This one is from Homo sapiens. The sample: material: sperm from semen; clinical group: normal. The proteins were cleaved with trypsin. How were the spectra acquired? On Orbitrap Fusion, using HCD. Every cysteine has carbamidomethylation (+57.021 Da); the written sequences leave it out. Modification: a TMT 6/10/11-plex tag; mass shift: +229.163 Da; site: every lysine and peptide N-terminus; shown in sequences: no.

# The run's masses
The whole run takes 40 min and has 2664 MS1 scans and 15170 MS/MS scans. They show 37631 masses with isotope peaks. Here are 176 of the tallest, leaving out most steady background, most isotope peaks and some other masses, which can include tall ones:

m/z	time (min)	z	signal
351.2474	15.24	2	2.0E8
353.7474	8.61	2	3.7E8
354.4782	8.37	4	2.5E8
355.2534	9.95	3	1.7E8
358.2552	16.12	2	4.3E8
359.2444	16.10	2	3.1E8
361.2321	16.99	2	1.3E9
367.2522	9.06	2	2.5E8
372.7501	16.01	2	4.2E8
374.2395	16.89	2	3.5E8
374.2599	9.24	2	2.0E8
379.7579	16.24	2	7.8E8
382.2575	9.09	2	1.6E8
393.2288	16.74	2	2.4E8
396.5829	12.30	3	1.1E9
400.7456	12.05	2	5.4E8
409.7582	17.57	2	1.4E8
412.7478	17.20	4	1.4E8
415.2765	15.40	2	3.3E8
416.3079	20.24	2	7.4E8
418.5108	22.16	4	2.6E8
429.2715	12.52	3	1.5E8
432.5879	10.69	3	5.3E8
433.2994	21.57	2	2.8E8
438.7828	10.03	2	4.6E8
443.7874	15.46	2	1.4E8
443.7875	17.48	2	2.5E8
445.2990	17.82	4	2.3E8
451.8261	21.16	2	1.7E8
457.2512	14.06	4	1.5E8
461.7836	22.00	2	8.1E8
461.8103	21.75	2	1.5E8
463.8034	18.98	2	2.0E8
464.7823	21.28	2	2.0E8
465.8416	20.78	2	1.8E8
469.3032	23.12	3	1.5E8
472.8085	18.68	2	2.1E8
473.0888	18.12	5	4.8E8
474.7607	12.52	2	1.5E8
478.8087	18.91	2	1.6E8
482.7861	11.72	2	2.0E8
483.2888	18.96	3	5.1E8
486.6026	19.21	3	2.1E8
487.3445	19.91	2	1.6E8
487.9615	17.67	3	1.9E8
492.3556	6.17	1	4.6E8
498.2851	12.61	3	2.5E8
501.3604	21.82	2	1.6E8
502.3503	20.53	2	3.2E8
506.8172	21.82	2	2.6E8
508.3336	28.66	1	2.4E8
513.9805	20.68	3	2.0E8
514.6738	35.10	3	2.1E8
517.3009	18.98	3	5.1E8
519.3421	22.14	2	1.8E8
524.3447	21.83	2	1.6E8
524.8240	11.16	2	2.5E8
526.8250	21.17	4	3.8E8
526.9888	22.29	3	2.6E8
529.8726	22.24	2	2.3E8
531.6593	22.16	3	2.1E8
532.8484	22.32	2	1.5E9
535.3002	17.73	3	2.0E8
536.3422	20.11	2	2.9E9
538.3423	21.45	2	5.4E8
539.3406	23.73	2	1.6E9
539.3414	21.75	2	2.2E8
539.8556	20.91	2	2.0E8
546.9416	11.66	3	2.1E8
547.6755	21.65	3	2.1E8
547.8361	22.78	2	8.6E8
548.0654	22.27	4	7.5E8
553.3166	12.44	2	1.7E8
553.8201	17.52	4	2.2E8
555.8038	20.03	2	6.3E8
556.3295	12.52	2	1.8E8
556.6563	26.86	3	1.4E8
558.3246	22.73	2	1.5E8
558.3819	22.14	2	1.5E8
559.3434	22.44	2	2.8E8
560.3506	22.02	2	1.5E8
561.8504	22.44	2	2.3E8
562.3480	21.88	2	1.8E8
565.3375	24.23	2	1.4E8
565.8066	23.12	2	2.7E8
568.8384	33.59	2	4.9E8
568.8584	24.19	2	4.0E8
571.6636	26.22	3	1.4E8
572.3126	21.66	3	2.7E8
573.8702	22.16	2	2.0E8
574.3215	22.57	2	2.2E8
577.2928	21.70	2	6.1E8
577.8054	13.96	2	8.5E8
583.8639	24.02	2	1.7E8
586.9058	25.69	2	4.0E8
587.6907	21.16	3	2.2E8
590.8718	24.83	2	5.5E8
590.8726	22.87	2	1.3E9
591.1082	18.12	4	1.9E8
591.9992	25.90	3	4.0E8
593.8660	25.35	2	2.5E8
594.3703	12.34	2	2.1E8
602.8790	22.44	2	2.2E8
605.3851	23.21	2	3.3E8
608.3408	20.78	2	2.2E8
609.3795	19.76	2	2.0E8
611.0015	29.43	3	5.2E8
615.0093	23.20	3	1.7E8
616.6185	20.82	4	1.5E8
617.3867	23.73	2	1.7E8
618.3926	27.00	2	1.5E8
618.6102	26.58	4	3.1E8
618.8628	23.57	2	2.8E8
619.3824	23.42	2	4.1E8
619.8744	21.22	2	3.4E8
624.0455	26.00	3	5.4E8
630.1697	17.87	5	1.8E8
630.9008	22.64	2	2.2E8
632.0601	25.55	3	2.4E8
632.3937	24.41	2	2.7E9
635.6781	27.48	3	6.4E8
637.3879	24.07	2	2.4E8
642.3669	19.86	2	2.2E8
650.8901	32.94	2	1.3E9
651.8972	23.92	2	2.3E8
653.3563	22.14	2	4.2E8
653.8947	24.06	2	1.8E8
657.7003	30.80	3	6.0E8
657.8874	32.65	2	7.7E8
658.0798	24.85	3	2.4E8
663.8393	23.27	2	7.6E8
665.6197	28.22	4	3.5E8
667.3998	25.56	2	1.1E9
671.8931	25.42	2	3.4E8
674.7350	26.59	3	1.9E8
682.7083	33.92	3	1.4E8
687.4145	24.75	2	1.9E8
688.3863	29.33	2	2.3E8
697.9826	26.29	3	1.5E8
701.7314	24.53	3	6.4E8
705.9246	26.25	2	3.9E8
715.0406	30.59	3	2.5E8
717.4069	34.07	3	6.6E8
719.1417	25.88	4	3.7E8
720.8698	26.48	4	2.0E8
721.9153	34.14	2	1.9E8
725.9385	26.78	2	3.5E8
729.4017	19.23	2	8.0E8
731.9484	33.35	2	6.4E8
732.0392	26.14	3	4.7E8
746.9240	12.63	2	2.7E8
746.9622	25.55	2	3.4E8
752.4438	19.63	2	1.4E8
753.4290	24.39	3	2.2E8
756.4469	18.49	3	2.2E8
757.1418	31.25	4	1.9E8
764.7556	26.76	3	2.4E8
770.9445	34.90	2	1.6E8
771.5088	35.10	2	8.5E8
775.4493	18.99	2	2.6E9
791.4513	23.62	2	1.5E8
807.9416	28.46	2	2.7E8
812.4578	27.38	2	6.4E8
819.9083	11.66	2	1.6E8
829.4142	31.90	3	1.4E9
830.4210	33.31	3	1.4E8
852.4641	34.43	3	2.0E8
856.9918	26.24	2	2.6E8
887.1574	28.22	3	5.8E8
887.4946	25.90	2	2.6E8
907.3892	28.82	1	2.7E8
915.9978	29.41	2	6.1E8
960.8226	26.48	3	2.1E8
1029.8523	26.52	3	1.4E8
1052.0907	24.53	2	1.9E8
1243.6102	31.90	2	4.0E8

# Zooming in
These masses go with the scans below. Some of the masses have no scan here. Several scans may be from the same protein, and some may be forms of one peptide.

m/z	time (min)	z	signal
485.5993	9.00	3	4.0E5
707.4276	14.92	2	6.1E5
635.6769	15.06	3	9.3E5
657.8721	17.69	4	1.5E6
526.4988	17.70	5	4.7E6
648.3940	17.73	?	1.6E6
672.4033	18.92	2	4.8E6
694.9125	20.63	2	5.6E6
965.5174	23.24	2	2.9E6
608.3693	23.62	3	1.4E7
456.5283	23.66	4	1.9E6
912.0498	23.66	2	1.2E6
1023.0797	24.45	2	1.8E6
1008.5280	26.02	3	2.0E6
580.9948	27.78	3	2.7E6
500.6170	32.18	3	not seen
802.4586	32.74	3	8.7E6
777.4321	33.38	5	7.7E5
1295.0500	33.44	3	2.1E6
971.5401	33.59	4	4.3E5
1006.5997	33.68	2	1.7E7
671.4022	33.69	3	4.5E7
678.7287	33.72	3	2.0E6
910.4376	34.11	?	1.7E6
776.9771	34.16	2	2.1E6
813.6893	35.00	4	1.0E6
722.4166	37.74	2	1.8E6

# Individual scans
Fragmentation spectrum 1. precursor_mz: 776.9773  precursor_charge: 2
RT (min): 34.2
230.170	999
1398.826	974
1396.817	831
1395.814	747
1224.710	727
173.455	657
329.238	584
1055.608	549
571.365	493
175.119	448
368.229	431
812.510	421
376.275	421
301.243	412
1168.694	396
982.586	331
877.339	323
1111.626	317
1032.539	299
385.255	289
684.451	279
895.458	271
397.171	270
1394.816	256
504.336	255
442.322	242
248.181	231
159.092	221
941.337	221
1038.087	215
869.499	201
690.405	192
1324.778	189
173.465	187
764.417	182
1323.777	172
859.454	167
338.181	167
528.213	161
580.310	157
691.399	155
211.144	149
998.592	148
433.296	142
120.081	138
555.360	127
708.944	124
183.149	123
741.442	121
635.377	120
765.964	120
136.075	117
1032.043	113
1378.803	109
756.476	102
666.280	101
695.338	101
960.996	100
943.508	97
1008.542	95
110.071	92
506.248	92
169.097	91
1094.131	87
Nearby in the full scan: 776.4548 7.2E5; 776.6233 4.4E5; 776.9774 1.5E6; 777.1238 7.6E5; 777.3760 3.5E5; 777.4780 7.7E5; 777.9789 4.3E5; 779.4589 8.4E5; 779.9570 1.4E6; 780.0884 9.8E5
Best match: VLEIQWGIPIR
Chance of being right: 99%
Protein: Protein SPATA31F1 (SPATA31F1, Q6ZU69)
Annotation:
ion	m/z
immonium W	159.09
y(1)	175.12
cleaved tag	230.17
a(1)	301.24
b(1)	329.24
y(3)-NH3	368.23
y(3)	385.26
b(2)	442.32
y(5)	555.36
b(3)	571.37
b(4)	684.45
y(6)	741.44
b(5)	812.51
y(7)	869.50
y(8)	982.59
b(6)	998.59
b(7)	1055.61
y(9)	1111.63
b(8)	1168.69
y(10)	1224.71

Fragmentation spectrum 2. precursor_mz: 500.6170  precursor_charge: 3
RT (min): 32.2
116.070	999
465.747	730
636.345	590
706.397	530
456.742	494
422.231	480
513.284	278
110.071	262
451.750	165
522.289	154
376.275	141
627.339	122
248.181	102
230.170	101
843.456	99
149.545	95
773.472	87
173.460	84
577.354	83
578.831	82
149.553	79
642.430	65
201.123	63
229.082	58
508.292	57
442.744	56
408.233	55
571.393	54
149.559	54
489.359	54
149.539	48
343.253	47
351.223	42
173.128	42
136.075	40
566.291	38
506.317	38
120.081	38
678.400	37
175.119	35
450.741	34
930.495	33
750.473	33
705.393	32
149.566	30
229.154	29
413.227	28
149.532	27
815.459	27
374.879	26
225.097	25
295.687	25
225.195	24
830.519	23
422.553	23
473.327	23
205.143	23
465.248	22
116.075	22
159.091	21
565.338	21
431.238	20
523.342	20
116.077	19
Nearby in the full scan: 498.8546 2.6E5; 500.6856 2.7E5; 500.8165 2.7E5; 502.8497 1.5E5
Best match: LYAEHSLLDLP
Chance of being right: 99%
Protein: Ceramide-1-phosphate transfer protein (CPTP, Q5TA50)
Annotation:
ion	m/z
immonium H	110.07
y(1)	116.07
immonium Y	136.08
internal SL-CO	173.13
internal SL	201.12
internal HS	225.10
y(2)	229.15
cleaved tag	230.17
b(1)	343.25
b(5)-H2O++	413.23
b(5)++	422.23
b(6)-H2O++	456.74
b(6)++	465.75
b(2)	506.32
b(7)-H2O++	513.28
b(7)++	522.29
b(3)	577.35
b(8)++	578.83
b(9)-H2O++	627.34
b(9)++	636.35
a(4)	678.40
b(4)	706.40
a(5)	815.46
b(5)	843.46
b(6)	930.50

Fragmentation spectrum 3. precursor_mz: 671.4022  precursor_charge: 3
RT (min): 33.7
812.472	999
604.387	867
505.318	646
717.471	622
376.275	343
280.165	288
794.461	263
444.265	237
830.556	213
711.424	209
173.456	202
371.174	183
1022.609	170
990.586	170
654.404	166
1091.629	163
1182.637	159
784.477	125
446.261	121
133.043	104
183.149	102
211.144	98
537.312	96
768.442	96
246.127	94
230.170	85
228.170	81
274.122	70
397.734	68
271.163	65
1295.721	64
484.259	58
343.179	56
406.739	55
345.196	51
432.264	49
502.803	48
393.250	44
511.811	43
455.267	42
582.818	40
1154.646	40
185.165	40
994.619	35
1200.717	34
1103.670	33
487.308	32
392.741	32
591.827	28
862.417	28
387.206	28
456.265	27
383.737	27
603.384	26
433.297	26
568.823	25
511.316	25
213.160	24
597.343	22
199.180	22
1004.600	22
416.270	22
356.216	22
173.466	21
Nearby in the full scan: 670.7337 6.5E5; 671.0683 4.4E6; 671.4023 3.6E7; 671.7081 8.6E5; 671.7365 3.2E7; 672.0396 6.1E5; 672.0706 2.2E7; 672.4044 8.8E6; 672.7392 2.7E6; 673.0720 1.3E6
Best match: DVPLGTPLCIIVEK
Chance of being right: 99%
Protein: Dihydrolipoyllysine-residue acetyltransferase component of pyruvate dehydrogenase complex, mitochondrial (DLAT, P10515)
Annotation:
ion	m/z
immonium C(cam)	133.04
internal PL-CO	183.15
internal IV-CO	185.17
internal PL	211.14
internal IV	213.16
cleaved tag	230.17
internal LC-CO	246.13
internal LC	274.12
b(1)	345.20
internal PLC	371.17
y(1)	376.28
internal LCI	387.21
a(2)	416.27
b(2)	444.27
internal PLCI	484.26
y(2)-H2O	487.31
y(2)	505.32
internal PLCII	597.34
y(3)	604.39
b(4)	654.40
b(5)	711.42
y(4)	717.47
a(6)	784.48
b(6)-H2O	794.46
b(6)	812.47
y(5)	830.56
y(6)	990.59
a(8)	994.62
b(8)-H2O	1004.60
b(8)	1022.61
y(7)	1103.67
a(9)	1154.65
b(9)	1182.64
y(8)	1200.72
b(10)	1295.72

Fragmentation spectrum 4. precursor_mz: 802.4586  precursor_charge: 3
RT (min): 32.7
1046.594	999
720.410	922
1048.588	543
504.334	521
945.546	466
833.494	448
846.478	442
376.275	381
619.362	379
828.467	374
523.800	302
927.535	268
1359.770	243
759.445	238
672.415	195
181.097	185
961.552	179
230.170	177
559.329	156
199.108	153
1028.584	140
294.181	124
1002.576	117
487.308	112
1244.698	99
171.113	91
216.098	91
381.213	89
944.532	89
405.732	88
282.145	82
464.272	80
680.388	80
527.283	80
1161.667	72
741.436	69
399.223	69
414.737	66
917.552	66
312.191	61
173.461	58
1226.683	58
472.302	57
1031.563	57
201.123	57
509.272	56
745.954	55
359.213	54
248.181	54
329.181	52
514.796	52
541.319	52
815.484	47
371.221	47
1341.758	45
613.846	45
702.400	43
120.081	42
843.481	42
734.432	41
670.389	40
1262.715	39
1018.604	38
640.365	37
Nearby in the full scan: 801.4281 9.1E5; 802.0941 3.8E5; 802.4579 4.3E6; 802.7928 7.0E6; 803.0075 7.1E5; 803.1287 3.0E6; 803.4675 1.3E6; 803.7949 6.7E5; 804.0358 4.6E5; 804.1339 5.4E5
Best match: ELSLSSVTPTLSQLTDQK
Chance of being right: 99%
Protein: Protein SPATA31F1 (SPATA31F1, Q6ZU69)
Annotation:
ion	m/z
internal TP-CO	171.11
internal TP-H2O	181.10
internal TP	199.11
internal LS	201.12
internal SQ	216.10
cleaved tag	230.17
internal PTL-H2O	294.18
internal PTL	312.19
internal LSQ	329.18
b(1)	359.21
y(1)	376.28
internal VTPT	399.22
y(2)-NH3	487.31
y(2)	504.33
internal PTLSQ	527.28
b(3)-H2O	541.32
b(3)	559.33
y(3)	619.36
internal PTLSQL	640.37
b(4)	672.42
y(10)++	680.39
y(4)-H2O	702.40
y(4)	720.41
b(5)-H2O	741.44
b(5)	759.45
y(5)-H2O	815.48
b(6)-H2O	828.47
y(5)	833.49
b(6)	846.48
a(7)	917.55
b(7)-H2O	927.54
y(6)-NH3	944.53
b(7)	945.55
y(6)	961.55
a(8)	1018.60
b(8)-H2O	1028.58
y(7)-NH3	1031.56
b(8)	1046.59
y(7)	1048.59
y(8)	1161.67
b(10)-H2O	1226.68
b(10)	1244.70
y(9)	1262.72
y(10)-H2O	1341.76
y(10)	1359.77

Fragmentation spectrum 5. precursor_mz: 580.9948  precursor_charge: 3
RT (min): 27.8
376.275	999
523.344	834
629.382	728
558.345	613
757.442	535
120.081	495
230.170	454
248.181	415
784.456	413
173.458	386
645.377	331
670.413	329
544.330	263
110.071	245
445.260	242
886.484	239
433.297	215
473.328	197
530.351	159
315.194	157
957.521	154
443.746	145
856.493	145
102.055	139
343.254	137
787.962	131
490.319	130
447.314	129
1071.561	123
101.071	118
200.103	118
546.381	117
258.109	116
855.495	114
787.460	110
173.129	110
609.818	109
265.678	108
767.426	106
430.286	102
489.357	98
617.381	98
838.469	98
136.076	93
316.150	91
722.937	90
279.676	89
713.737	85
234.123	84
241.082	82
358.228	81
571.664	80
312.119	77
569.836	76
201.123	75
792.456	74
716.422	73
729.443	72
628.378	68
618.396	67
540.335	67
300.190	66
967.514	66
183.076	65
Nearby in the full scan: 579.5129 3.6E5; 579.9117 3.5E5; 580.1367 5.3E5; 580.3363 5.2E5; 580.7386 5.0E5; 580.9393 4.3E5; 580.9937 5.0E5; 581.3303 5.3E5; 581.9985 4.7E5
Best match: QSIAQEANFFK
Chance of being right: 99%
Protein: Cilia- and flagella-associated protein 221 (CFAP221, Q4G0U5)
Annotation:
ion	m/z
immonium Q	101.07
immonium E	102.06
immonium F	120.08
internal SI-CO	173.13
internal AQ	200.10
internal SI	201.12
cleaved tag	230.17
internal QE	258.11
b(1)	358.23
y(1)	376.28
b(2)	445.26
y(2)	523.34
a(3)	530.35
b(3)-H2O	540.34
b(3)	558.35
b(4)	629.38
y(3)	670.41
a(5)	729.44
b(5)	757.44
y(4)-NH3	767.43
y(4)	784.46
y(5)-NH3	838.47
y(5)	855.50
b(6)	886.48
b(7)	957.52
y(6)-NH3	967.51
b(8)	1071.56

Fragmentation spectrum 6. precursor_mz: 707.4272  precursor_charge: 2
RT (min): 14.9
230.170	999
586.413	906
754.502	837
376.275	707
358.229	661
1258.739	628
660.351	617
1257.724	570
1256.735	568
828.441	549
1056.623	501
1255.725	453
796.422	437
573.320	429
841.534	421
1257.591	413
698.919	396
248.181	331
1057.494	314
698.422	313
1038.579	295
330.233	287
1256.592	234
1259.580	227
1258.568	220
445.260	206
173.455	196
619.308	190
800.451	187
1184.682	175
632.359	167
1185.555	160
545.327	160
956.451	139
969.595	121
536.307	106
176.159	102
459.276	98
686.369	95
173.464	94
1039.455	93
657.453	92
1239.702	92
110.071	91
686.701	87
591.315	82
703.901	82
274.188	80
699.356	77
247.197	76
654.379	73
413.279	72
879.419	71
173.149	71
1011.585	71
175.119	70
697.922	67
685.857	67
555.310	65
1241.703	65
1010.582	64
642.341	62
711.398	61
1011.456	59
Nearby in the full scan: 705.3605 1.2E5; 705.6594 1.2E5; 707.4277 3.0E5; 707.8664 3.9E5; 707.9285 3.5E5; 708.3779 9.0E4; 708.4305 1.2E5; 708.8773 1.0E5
Best match: QSQSPAPIK
Chance of being right: 99%
Protein: Cilia- and flagella-associated protein 46 (CFAP46, Q8IYW2)
Annotation:
ion	m/z
cleaved tag	230.17
a(1)	330.23
b(1)	358.23
y(1)	376.28
b(2)	445.26
a(3)	545.33
b(3)-H2O	555.31
b(3)	573.32
y(3)	586.41
a(4)	632.36
b(4)-H2O	642.34
y(4)	657.45
b(4)	660.35
p-H2O++	698.42
p-NH3++	698.92
y(5)	754.50
a(6)	800.45
b(6)	828.44
y(6)	841.53
y(7)	969.60
a(8)	1010.58
a(8) 13C	1011.59
b(8)	1038.58
y(8)	1056.62
Likely co-fragmented peptide: QTCPYCK/2 at m/z 707.87, with b(2) 459.28, y(2) 536.31, b(3) 619.31, y(4) 796.42, b(5) 879.42, y(5) 956.45, b(6) 1039.46, y(6) 1057.49

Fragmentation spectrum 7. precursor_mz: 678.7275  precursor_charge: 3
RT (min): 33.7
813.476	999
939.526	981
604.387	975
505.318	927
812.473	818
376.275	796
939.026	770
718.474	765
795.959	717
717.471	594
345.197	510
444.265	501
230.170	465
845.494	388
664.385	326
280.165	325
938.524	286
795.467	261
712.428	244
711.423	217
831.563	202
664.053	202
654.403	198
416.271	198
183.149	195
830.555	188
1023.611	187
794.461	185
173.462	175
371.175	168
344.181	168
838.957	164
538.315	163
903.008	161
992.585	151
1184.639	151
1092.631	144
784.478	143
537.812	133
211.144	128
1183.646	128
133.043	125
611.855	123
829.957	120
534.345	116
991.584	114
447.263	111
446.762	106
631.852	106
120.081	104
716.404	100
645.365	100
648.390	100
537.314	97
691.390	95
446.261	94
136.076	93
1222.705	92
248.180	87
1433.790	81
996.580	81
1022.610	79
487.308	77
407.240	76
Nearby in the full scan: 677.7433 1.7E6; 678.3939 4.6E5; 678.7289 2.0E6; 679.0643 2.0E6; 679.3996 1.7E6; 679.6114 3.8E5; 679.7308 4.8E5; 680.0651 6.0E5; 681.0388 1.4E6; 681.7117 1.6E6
Best match: unknown

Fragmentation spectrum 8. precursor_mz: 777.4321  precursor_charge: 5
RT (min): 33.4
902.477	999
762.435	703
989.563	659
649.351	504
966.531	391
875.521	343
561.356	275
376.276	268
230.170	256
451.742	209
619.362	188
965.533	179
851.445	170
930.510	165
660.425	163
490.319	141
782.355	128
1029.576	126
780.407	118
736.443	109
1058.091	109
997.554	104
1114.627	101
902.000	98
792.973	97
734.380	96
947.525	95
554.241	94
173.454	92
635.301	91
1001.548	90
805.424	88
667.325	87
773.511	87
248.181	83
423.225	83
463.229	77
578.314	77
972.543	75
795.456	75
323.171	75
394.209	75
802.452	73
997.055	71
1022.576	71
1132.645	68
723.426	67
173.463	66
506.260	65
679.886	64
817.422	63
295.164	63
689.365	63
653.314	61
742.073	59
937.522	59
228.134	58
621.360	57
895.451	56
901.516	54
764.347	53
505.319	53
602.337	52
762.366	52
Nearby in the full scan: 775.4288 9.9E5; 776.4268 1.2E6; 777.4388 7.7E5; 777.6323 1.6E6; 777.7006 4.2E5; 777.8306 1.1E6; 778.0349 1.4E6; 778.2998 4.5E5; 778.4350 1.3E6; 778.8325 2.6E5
Best match: NFSAIINPPQACILAIGASEDKLVPADNEK
Chance of being right: 99%
Protein: Dihydrolipoyllysine-residue acetyltransferase component of pyruvate dehydrogenase complex, mitochondrial (DLAT, P10515)
Annotation:
ion	m/z
internal IN	228.13
cleaved tag	230.17
internal PPQ	323.17
y(1)	376.28
y(5)-H2O++	394.21
y(6)++	451.74
y(2)	505.32
internal PPQAC	554.24
b(3)	578.31
y(3)-NH3	602.34
y(3)	619.36
a(4)	621.36
b(4)	649.35
internal PPQACI	667.33
internal SEDK	689.37
y(9)++	736.44
b(5)	762.44
y(5)	805.42
b(6)	875.52
y(12)++	902.00
y(6)	902.48
y(13)++	937.52
y(23)+++	965.53
b(7)-NH3	972.54
b(7)	989.56
y(7)	1001.55
y(15)++	1022.58
y(16)++	1058.09
y(8)	1114.63

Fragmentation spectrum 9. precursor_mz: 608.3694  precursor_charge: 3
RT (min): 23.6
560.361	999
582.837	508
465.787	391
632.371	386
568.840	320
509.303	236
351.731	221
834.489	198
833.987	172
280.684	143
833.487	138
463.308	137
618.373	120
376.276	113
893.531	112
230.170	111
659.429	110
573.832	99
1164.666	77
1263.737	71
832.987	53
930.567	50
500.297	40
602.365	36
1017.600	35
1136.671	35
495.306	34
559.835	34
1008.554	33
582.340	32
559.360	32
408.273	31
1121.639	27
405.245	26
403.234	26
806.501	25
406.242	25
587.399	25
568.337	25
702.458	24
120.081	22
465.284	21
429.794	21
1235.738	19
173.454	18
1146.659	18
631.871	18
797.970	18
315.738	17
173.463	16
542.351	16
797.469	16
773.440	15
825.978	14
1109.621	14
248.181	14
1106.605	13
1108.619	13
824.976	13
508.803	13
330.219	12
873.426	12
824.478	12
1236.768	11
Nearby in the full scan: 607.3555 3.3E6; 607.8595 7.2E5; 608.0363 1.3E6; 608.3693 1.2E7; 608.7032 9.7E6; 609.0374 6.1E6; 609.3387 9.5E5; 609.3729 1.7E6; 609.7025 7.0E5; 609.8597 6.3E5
Best match: KDIDSFVPSK
Chance of being right: 99%
Protein: Dihydrolipoyllysine-residue acetyltransferase component of pyruvate dehydrogenase complex, mitochondrial (DLAT, P10515)
Annotation:
ion	m/z
immonium F	120.08
cleaved tag	230.17
y(3)++	280.68
y(4)++	330.22
b(2)++	351.73
y(1)	376.28
b(3)++	408.27
y(2)	463.31
b(4)++	465.79
b(5)-H2O++	500.30
b(5)++	509.30
y(3)-H2O	542.35
y(3)	560.36
b(6)-H2O++	573.83
b(6)++	582.84
p-H2O+++	602.37
b(7)++	632.37
y(4)	659.43
b(2)	702.46
y(5)	806.50
y(6)	893.53
b(4)	930.57
y(7)	1008.55
b(5)	1017.60
y(8)	1121.64
a(6)	1136.67
b(6)-H2O	1146.66
b(6)	1164.67
a(7)	1235.74
b(7)	1263.74

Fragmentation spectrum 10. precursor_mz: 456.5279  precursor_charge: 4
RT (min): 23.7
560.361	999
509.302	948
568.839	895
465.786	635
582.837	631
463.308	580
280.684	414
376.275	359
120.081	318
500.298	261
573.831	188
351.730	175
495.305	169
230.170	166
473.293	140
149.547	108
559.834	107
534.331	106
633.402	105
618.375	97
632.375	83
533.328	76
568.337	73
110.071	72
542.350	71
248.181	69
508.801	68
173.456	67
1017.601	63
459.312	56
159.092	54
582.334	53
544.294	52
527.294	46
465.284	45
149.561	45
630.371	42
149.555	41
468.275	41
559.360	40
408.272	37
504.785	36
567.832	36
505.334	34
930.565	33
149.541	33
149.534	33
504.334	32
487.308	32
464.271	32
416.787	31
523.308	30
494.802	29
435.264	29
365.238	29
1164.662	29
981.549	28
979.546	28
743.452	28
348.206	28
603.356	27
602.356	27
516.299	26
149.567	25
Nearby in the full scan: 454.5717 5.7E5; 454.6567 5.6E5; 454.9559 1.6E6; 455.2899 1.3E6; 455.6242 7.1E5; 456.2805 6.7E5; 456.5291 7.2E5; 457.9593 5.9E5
Same neutral mass as scan 9, in a different charge state and at about the same time. The peaks in common include scan 9's b(5)++, b(6), b(6)++, b(7)++, y(1), y(2), y(3) and y(3)++.
Best match: KDIDSFVPSK
Chance of being right: 99%
Protein: Dihydrolipoyllysine-residue acetyltransferase component of pyruvate dehydrogenase complex, mitochondrial (DLAT, P10515)
Annotation:
ion	m/z
immonium F	120.08
cleaved tag	230.17
y(3)++	280.68
b(2)++	351.73
y(1)	376.28
b(3)++	408.27
y(2)	463.31
b(4)++	465.79
b(5)-H2O++	500.30
y(7)++	504.79
b(5)++	509.30
y(3)-H2O	542.35
y(3)	560.36
b(6)-H2O++	573.83
b(6)++	582.84
b(7)++	632.38
b(4)	930.57
b(5)	1017.60
b(6)	1164.66

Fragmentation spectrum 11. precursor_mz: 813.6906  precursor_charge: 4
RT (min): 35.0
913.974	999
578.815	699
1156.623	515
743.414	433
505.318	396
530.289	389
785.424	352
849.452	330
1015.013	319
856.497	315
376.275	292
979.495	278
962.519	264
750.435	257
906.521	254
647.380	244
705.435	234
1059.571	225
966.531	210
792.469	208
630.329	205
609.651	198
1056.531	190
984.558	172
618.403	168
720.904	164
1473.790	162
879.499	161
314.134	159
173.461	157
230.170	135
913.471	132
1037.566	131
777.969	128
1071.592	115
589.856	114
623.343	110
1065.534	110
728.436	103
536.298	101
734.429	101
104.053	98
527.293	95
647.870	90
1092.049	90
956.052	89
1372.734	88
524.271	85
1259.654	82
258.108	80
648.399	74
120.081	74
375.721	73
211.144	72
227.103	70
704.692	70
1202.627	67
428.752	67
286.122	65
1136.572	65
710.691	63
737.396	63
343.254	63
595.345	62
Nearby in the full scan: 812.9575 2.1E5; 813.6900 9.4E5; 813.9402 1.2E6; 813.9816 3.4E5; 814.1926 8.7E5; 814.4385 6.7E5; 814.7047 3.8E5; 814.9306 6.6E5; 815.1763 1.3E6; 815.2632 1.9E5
Best match: EAEALLQSMGLTPESPIVPPPMSPSSK
Chance of being right: 99%
Protein: Isoform 2B of Cytoplasmic dynein 1 intermediate chain 2 (DYNC1I2, Q13409-2)
Annotation:
ion	m/z
immonium M	104.05
cleaved tag	230.17
internal PES	314.13
y(1)	376.28
internal PESPI	524.27
y(8)++	530.29
y(9)++	578.82
internal PESPIV	623.34
b(4)	630.33
y(5)	734.43
b(5)	743.41
b(6)	856.50
y(7)	962.52
b(7)	984.56
y(8)	1059.57
b(8)	1071.59
y(9)	1156.62
b(9)	1202.63
b(10)	1259.65
b(11)	1372.73
b(12)	1473.79

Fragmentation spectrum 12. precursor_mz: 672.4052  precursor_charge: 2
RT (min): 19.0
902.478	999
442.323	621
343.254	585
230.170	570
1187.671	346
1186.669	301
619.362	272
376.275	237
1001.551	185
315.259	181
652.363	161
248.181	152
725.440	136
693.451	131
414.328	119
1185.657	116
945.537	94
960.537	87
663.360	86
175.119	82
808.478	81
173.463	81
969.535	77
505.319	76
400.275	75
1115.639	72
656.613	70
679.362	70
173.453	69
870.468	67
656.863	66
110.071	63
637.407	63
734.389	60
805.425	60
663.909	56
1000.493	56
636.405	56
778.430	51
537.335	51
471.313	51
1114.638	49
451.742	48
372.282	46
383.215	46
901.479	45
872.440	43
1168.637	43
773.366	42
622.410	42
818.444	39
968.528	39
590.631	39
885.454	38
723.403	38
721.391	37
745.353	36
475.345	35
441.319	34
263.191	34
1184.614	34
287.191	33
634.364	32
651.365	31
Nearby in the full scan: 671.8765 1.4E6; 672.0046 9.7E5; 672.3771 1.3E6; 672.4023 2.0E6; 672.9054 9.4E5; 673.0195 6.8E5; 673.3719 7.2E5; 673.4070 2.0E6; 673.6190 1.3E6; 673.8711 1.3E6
Against scan 8, the neutral mass is about 2539.33 Da lighter. Shared peaks include that scan's y(1), y(2), y(3), y(5), y(6), y(6)++ and y(7).
Best match: LVPADNEK
Chance of being right: 90%
Protein: Dihydrolipoyllysine-residue acetyltransferase component of pyruvate dehydrogenase complex, mitochondrial (DLAT, P10515)
Annotation:
ion	m/z
cleaved tag	230.17
a(1)	315.26
b(1)	343.25
y(1)	376.28
a(2)	414.33
b(2)	442.32
y(6)++	451.74
y(2)	505.32
y(3)	619.36
b(5)	725.44
y(4)	734.39
y(5)	805.43
y(6)-NH3	885.45
y(6)	902.48
b(7)	968.53
y(7)	1001.55

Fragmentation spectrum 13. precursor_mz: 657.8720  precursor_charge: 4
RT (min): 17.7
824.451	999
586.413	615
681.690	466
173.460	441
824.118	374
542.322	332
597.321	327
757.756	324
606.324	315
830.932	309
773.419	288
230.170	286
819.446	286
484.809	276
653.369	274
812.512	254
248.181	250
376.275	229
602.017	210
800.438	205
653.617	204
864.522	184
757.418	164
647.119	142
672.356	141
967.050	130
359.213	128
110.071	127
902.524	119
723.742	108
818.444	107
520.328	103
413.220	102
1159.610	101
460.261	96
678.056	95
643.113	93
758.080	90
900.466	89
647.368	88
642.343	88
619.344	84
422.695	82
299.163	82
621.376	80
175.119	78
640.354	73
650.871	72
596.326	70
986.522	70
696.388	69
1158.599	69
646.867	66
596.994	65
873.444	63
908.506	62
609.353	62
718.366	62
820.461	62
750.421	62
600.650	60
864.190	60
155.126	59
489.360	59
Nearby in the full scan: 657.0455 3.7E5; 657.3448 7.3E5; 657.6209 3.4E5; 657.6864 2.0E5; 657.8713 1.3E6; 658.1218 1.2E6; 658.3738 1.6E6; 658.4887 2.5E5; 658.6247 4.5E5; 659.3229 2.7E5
Best match: ETHVEFSKEDRPEPIK
Chance of being right: 99%
Protein: Sterile alpha motif domain-containing protein 15 (SAMD15, Q9P1V8)
Annotation:
ion	m/z
immonium H	110.07
cleaved tag	230.17
b(3)++	299.16
b(1)	359.21
y(1)	376.28
b(5)++	413.22
b(2)	460.26
y(6)++	484.81
y(2)	489.36
y(7)++	542.32
y(3)	586.41
b(3)	597.32
y(11)+++	602.02
b(11)+++	606.32
p-H2O++++	653.37
p-NH3++++	653.62
y(13)+++	678.06
b(13)+++	681.69
b(4)	696.39
y(14)+++	723.74
y(15)+++	757.42
y(15)+++ 13C	757.76
b(9)++	773.42
y(5)	812.51
b(10)++	830.93
b(11)-NH3++	900.47
y(11)++	902.52
y(12)++	967.05
Likely co-fragmented peptide: HGQGTYLYAETGSK/3 at m/z 657.35, with y(3) 520.33, y(4) 621.38, y(5) 750.42, b(6) 873.44, b(7) 986.52

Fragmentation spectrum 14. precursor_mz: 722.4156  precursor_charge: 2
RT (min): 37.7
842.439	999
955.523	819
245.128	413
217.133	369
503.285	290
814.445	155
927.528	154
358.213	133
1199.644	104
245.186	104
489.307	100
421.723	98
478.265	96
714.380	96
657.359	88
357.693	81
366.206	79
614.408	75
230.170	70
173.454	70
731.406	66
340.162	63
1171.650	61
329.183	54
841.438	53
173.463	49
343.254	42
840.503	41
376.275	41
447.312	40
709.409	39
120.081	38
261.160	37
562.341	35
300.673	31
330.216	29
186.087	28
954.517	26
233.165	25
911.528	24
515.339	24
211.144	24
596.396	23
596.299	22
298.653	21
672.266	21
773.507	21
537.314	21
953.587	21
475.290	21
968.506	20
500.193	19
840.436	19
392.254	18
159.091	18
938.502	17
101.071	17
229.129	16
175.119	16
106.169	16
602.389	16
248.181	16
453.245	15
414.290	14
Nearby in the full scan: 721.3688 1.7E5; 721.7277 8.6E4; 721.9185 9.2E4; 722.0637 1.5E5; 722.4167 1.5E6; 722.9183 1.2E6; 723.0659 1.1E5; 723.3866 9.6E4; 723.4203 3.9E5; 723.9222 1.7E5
Best match: LCPGGQLPFLL
Chance of being right: 99%
Protein: Chloride intracellular channel protein 1 (CLIC1, O00299)
Annotation:
ion	m/z
immonium Q	101.07
immonium F	120.08
internal GQ	186.09
internal LP	211.14
internal PF-CO	217.13
cleaved tag	230.17
internal FL-CO	233.17
internal PF	245.13
y(2)	245.19
internal FL	261.16
internal PGGQ	340.16
b(1)	343.25
internal LPF	358.21
y(3)	392.25
internal PGGQL	453.25
a(2)	475.29
y(4)	489.31
b(2)	503.29
y(5)	602.39
b(4)	657.36
b(5)	714.38
a(6)	814.45
b(6)	842.44
a(7)	927.53
b(7)-NH3	938.50
b(7)	955.52
a(9)	1171.65
b(9)	1199.64

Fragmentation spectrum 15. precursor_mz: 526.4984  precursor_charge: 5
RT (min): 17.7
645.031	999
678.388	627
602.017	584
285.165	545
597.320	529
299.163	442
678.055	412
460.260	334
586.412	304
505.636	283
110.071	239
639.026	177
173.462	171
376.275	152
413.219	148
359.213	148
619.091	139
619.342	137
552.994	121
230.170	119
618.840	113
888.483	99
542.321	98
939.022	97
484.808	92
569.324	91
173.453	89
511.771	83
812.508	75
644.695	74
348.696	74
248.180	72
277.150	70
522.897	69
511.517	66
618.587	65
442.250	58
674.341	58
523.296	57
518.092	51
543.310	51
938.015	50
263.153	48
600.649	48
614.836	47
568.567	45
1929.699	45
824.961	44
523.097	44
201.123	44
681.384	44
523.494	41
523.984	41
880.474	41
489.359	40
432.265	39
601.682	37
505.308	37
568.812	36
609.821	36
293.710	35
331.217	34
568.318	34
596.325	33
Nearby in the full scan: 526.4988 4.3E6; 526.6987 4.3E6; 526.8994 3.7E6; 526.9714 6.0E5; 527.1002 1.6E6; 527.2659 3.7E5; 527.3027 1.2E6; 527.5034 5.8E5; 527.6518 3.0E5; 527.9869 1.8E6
Same neutral mass as scan 13, in a different charge state and at about the same time. Shared peaks include that scan's y(1), y(2), y(3), y(5), y(6)++, y(7)++, y(11)+++ and y(13)+++.
Best match: ETHVEFSKEDRPEPIK
Chance of being right: 99%
Protein: Sterile alpha motif domain-containing protein 15 (SAMD15, Q9P1V8)
Annotation:
ion	m/z
immonium H	110.07
cleaved tag	230.17
y(3)++	293.71
b(3)++	299.16
a(1)	331.22
b(4)++	348.70
b(1)	359.21
y(1)	376.28
b(5)++	413.22
a(2)	432.27
b(2)-H2O	442.25
b(2)	460.26
y(6)++	484.81
y(2)	489.36
p-H2O^5	522.90
p-NH3^5	523.10
p-NH3^5 13C	523.30
p-NH3^5 13C2	523.49
y(9)+++	523.98
y(7)++	542.32
y(10)+++	552.99
a(3)	569.32
y(3)	586.41
b(3)	597.32
y(11)+++	602.02
y(12)+++	645.03
y(13)+++	678.06
y(13)+++ 13C	678.39
y(5)	812.51

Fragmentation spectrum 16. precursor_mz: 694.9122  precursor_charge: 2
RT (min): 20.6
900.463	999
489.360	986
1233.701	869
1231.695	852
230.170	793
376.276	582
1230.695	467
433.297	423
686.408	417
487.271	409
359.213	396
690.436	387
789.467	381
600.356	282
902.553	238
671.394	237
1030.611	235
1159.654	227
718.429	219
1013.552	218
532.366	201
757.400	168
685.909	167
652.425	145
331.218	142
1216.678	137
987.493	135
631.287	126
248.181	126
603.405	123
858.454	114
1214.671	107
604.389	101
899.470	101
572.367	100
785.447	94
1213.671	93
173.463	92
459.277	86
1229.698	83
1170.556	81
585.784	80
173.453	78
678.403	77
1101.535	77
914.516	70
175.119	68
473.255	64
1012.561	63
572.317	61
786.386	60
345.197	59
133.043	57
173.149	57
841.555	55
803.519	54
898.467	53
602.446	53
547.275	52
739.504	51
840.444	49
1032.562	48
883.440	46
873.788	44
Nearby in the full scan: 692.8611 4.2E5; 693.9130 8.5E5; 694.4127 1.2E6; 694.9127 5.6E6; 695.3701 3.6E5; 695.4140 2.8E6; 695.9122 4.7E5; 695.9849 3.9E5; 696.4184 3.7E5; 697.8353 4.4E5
Best match: EQLANDLK
Chance of being right: 99%
Protein: Protein SPATA31F1 (SPATA31F1, Q6ZU69)
Annotation:
ion	m/z
cleaved tag	230.17
a(1)	331.22
b(1)	359.21
y(1)	376.28
a(2)	459.28
b(2)	487.27
y(2)	489.36
b(3)	600.36
y(3)	604.39
b(4)	671.39
p-H2O++	685.91
y(4)	718.43
y(5)	789.47
b(6)-NH3	883.44
b(6)	900.46
y(6)	902.55
b(7)	1013.55
y(7)	1030.61

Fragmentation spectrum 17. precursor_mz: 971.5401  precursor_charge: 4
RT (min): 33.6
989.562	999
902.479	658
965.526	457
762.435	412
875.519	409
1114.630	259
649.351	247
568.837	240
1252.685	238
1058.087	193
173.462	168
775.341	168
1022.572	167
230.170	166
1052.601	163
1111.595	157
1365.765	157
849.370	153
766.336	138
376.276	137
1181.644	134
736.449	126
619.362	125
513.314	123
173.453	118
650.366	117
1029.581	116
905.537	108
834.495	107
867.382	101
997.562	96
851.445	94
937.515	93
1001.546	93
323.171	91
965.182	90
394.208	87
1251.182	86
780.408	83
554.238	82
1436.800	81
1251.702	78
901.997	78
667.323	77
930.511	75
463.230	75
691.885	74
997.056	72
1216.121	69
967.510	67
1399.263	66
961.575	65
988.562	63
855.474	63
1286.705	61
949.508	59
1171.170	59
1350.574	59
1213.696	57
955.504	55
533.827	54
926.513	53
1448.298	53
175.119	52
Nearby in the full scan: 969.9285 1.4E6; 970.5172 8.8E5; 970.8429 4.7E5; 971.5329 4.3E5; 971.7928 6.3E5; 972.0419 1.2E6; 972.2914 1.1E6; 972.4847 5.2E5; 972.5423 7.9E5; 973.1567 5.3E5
The same neutral mass as scan 8, at another charge and at about the same time. The peaks in common include that scan's y(7), y(8), y(9)++, y(12)++, y(13)++, y(15)++, y(16)++ and y(23)+++.
Best match: NFSAIINPPQACILAIGASEDKLVPADNEK
Chance of being right: 99%
Protein: Dihydrolipoyllysine-residue acetyltransferase component of pyruvate dehydrogenase complex, mitochondrial (DLAT, P10515)
Annotation:
ion	m/z
cleaved tag	230.17
internal PPQ	323.17
y(1)	376.28
y(5)-H2O++	394.21
internal PPQAC	554.24
y(3)	619.36
b(4)	649.35
internal PPQACI	667.32
y(9)++	736.45
b(5)	762.44
b(6)	875.52
y(12)++	902.00
y(6)	902.48
y(13)++	937.52
y(23)+++	965.53
b(7)	989.56
y(7)	1001.55
y(15)++	1022.57
y(16)++	1058.09
y(8)	1114.63
y(18)++	1171.17
y(19)++	1251.18
y(20)++	1286.71
y(22)++	1399.26

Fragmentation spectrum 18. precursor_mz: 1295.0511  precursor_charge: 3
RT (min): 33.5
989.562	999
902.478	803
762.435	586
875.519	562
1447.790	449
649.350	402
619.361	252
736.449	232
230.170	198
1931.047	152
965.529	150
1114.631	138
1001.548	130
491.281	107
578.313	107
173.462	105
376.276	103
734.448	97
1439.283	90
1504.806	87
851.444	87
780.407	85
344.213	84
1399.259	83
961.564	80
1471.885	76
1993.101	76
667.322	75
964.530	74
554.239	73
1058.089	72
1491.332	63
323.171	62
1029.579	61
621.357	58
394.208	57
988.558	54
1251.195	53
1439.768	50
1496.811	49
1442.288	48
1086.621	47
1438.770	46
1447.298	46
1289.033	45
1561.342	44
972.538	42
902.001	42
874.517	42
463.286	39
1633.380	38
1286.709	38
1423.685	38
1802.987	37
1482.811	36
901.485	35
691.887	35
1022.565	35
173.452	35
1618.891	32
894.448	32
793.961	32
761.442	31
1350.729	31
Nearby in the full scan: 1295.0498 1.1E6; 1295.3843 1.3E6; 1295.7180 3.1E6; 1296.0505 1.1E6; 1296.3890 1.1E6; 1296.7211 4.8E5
The same neutral mass as scan 17, in a different charge state and at about the same time. Shared peaks include that scan's y(8), y(9)++, y(12)++, y(15)++, y(16)++, y(19)++, y(20)++ and y(22)++.
Best match: NFSAIINPPQACILAIGASEDKLVPADNEK
Chance of being right: 99%
Protein: Dihydrolipoyllysine-residue acetyltransferase component of pyruvate dehydrogenase complex, mitochondrial (DLAT, P10515)
Annotation:
ion	m/z
cleaved tag	230.17
internal PPQ	323.17
b(1)	344.21
y(1)	376.28
y(5)-H2O++	394.21
a(2)	463.29
b(2)	491.28
internal PPQAC	554.24
b(3)	578.31
y(3)	619.36
a(4)	621.36
b(4)	649.35
internal PPQACI	667.32
y(9)++	736.45
b(5)	762.44
y(10)++	793.96
b(6)	875.52
y(12)++	902.00
y(6)	902.48
a(7)	961.56
b(7)-NH3	972.54
b(7)	989.56
y(7)	1001.55
y(15)++	1022.57
y(16)++	1058.09
b(8)	1086.62
y(8)	1114.63
y(19)++	1251.20
y(20)++	1286.71
p-H2O+++	1289.03
y(21)++	1350.73
y(22)++	1399.26
y(23)-H2O++	1438.77
y(23)-NH3++	1439.28
y(23)++	1447.79
y(9)	1471.89
b(24)-NH3++	1482.81
b(24)++	1491.33
y(24)++	1504.81
y(25)++	1561.34
y(12)	1802.99
y(14)	1931.05

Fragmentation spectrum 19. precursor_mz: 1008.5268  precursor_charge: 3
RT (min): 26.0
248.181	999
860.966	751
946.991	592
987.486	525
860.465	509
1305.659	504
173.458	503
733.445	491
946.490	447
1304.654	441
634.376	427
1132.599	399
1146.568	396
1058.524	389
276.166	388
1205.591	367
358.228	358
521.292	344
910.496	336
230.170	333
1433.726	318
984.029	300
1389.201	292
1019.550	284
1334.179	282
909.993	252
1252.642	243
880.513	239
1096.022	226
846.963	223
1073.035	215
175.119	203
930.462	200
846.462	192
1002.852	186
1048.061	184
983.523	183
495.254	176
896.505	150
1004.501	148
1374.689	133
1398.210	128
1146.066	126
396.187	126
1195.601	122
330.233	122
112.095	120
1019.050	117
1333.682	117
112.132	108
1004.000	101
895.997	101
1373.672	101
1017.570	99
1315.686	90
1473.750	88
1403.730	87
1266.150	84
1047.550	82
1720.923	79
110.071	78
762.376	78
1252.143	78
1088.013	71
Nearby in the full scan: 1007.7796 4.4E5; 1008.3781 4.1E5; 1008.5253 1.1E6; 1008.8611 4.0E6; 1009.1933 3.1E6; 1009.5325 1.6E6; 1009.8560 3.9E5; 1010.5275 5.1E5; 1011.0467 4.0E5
Best match: no confident match

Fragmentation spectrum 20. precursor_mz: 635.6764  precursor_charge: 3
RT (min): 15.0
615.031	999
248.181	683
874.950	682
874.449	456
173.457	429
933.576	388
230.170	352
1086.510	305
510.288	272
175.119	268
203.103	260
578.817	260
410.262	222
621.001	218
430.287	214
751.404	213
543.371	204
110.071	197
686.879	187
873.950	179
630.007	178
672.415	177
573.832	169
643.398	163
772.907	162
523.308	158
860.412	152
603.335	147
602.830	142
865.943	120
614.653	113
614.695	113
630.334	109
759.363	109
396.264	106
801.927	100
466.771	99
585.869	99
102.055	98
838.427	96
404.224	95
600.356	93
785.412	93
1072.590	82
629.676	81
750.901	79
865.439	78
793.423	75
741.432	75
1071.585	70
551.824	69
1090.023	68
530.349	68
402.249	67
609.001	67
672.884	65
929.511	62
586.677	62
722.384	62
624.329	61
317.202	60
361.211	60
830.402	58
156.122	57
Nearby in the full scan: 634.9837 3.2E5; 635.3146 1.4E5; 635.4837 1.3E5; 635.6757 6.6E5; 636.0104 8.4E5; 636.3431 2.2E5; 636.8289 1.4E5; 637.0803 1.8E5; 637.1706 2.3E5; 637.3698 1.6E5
Best match: MTKPETPEETQR
Chance of being right: 99%
Protein: Sterile alpha motif domain-containing protein 15 (SAMD15, Q9P1V8)
Annotation:
ion	m/z
immonium E	102.06
y(1)	175.12
cleaved tag	230.17
b(1)	361.21
y(3)	404.22
b(3)++	410.26
b(5)++	523.31
b(6)++	573.83
p-H2O+++	629.68
p-NH3+++	630.01
b(8)++	686.88
y(10)++	722.38
b(9)++	751.40
y(6)	759.36
y(11)++	772.91
b(10)++	801.93
y(7)	860.41
y(9)	1086.51

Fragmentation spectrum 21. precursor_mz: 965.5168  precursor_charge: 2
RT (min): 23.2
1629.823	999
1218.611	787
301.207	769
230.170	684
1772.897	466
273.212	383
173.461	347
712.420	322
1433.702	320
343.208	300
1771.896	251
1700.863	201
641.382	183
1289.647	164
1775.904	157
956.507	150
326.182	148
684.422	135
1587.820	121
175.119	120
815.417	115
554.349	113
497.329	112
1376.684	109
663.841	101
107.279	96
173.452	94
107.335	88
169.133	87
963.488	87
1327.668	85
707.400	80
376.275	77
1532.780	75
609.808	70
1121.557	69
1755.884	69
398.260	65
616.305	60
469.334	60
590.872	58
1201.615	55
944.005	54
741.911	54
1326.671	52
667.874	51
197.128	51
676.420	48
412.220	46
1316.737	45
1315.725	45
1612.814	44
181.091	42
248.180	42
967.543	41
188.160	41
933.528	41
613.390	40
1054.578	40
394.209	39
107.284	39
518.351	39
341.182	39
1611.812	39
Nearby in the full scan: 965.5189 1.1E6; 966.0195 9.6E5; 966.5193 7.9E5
Best match: APVGSAPGTSFLGSEPAR
Chance of being right: 99%
Protein: Phytanoyl-CoA dioxygenase domain-containing protein 1 (PHYHD1, Q5SRE7)
Annotation:
ion	m/z
internal PV-CO	169.13
y(1)	175.12
internal PV	197.13
cleaved tag	230.17
a(1)	273.21
b(1)	301.21
y(3)-NH3	326.18
internal PVGS	341.18
y(3)	343.21
b(2)	398.26
internal PVGSA	412.22
a(3)	469.33
b(3)	497.33
b(4)	554.35
y(12)++	609.81
a(5)	613.39
y(6)	616.31
b(5)	641.38
a(6)	684.42
b(6)	712.42
y(17)++	815.42
p-H2O++	956.51
y(9)	963.49
b(9)	967.54
b(10)	1054.58
y(11)	1121.56
y(12)	1218.61
y(13)	1289.65
y(14)	1376.68
y(15)	1433.70
y(16)	1532.78
b(15)	1587.82
y(17)-H2O	1611.81
y(17)-H2O 13C	1612.81
y(17)	1629.82

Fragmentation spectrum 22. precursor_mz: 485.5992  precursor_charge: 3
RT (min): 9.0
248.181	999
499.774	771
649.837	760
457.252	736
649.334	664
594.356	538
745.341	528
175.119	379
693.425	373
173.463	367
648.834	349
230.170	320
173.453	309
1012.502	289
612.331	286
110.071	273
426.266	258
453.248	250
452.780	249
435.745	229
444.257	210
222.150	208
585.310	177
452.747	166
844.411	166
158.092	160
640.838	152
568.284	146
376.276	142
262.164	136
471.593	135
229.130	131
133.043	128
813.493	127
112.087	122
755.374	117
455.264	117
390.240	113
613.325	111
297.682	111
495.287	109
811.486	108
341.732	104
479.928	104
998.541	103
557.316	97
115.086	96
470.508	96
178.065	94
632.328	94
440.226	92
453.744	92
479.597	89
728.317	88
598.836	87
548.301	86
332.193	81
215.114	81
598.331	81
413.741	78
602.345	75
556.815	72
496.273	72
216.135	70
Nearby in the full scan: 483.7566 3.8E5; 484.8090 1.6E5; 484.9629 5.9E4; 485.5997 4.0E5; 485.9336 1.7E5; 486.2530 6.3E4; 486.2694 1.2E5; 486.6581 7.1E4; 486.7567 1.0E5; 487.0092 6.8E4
Best match: GRPAVCQPQGR
Chance of being right: 99%
Protein: Keratinocyte proline-rich protein (KPRP, Q5T749) (or a close relative), a common contaminant
Annotation:
ion	m/z
immonium R-NH3	112.09
immonium C(cam)	133.04
y(1)-NH3	158.09
y(1)	175.12
y(2)-NH3	215.11
b(2)++	222.15
y(4)++	229.13
cleaved tag	230.17
b(3)-NH3++	262.16
b(4)-NH3++	297.68
b(2)-NH3	426.27
b(6)++	435.75
y(4)-NH3	440.23
y(4)	457.25
p-H2O+++	479.60
p-NH3+++	479.93
b(7)++	499.77
b(8)++	548.30
y(5)-NH3	568.28
y(5)	585.31
b(4)-NH3	594.36
b(9)++	612.33
b(10)-NH3++	632.33
b(10)++	640.84
b(5)-NH3	693.43
y(6)-NH3	728.32
y(6)	745.34
y(7)	844.41
b(7)	998.54
y(9)	1012.50

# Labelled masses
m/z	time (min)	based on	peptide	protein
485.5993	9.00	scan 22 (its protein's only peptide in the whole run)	GRPAVCQPQGR	KPRP (or a close relative), a contaminant (rests on one peptide)
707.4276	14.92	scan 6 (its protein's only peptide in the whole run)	QSQSPAPIK	CFAP46 (rests on one peptide)
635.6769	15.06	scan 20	MTKPETPEETQR	SAMD15
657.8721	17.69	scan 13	ETHVEFSKEDRPEPIK	SAMD15
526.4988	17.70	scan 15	ETHVEFSKEDRPEPIK	SAMD15
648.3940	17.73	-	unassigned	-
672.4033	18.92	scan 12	LVPADNEK	DLAT
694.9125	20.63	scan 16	EQLANDLK	SPATA31F1
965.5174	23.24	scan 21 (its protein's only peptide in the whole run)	APVGSAPGTSFLGSEPAR	PHYHD1 (rests on one peptide)
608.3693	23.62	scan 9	KDIDSFVPSK	DLAT
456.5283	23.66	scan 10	KDIDSFVPSK	DLAT
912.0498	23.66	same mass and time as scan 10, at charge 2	KDIDSFVPSK	DLAT
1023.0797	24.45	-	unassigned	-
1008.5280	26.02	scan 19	unassigned	-
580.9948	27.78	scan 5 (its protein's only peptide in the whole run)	QSIAQEANFFK	CFAP221 (rests on one peptide)
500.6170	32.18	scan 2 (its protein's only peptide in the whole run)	LYAEHSLLDLP	CPTP (rests on one peptide)
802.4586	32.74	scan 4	ELSLSSVTPTLSQLTDQK	SPATA31F1
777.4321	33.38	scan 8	NFSAIINPPQACILAIGASEDKLVPADNEK	DLAT
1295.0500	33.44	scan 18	NFSAIINPPQACILAIGASEDKLVPADNEK	DLAT
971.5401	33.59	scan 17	NFSAIINPPQACILAIGASEDKLVPADNEK	DLAT
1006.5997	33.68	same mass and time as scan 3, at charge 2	DVPLGTPLCIIVEK	DLAT
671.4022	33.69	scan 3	DVPLGTPLCIIVEK	DLAT
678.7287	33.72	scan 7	unassigned	-
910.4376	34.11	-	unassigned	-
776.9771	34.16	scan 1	VLEIQWGIPIR	SPATA31F1
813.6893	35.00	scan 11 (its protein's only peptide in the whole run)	EAEALLQSMGLTPESPIVPPPMSPSSK	DYNC1I2 (rests on one peptide)
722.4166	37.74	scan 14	LCPGGQLPFLL	CLIC1

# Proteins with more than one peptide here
- Scans 1, 4 and 16: 3 peptides of Protein SPATA31F1 (SPATA31F1, Q6ZU69). These scans cover residues 162-179, 899-909 and 963-970 of its 1335 residues.
- Scans 3, 8, 9, 10, 12, 17 and 18: 4 peptides of Dihydrolipoyllysine-residue acetyltransferase component of pyruvate dehydrogenase complex, mitochondrial (DLAT, P10515). These scans cover residues 283-296, 387-396 and 575-604 of its 647 residues.
- Scans 13, 15 and 20: 2 peptides of Sterile alpha motif domain-containing protein 15 (SAMD15, Q9P1V8). These scans cover residues 235-246 and 414-429 of its 674 residues.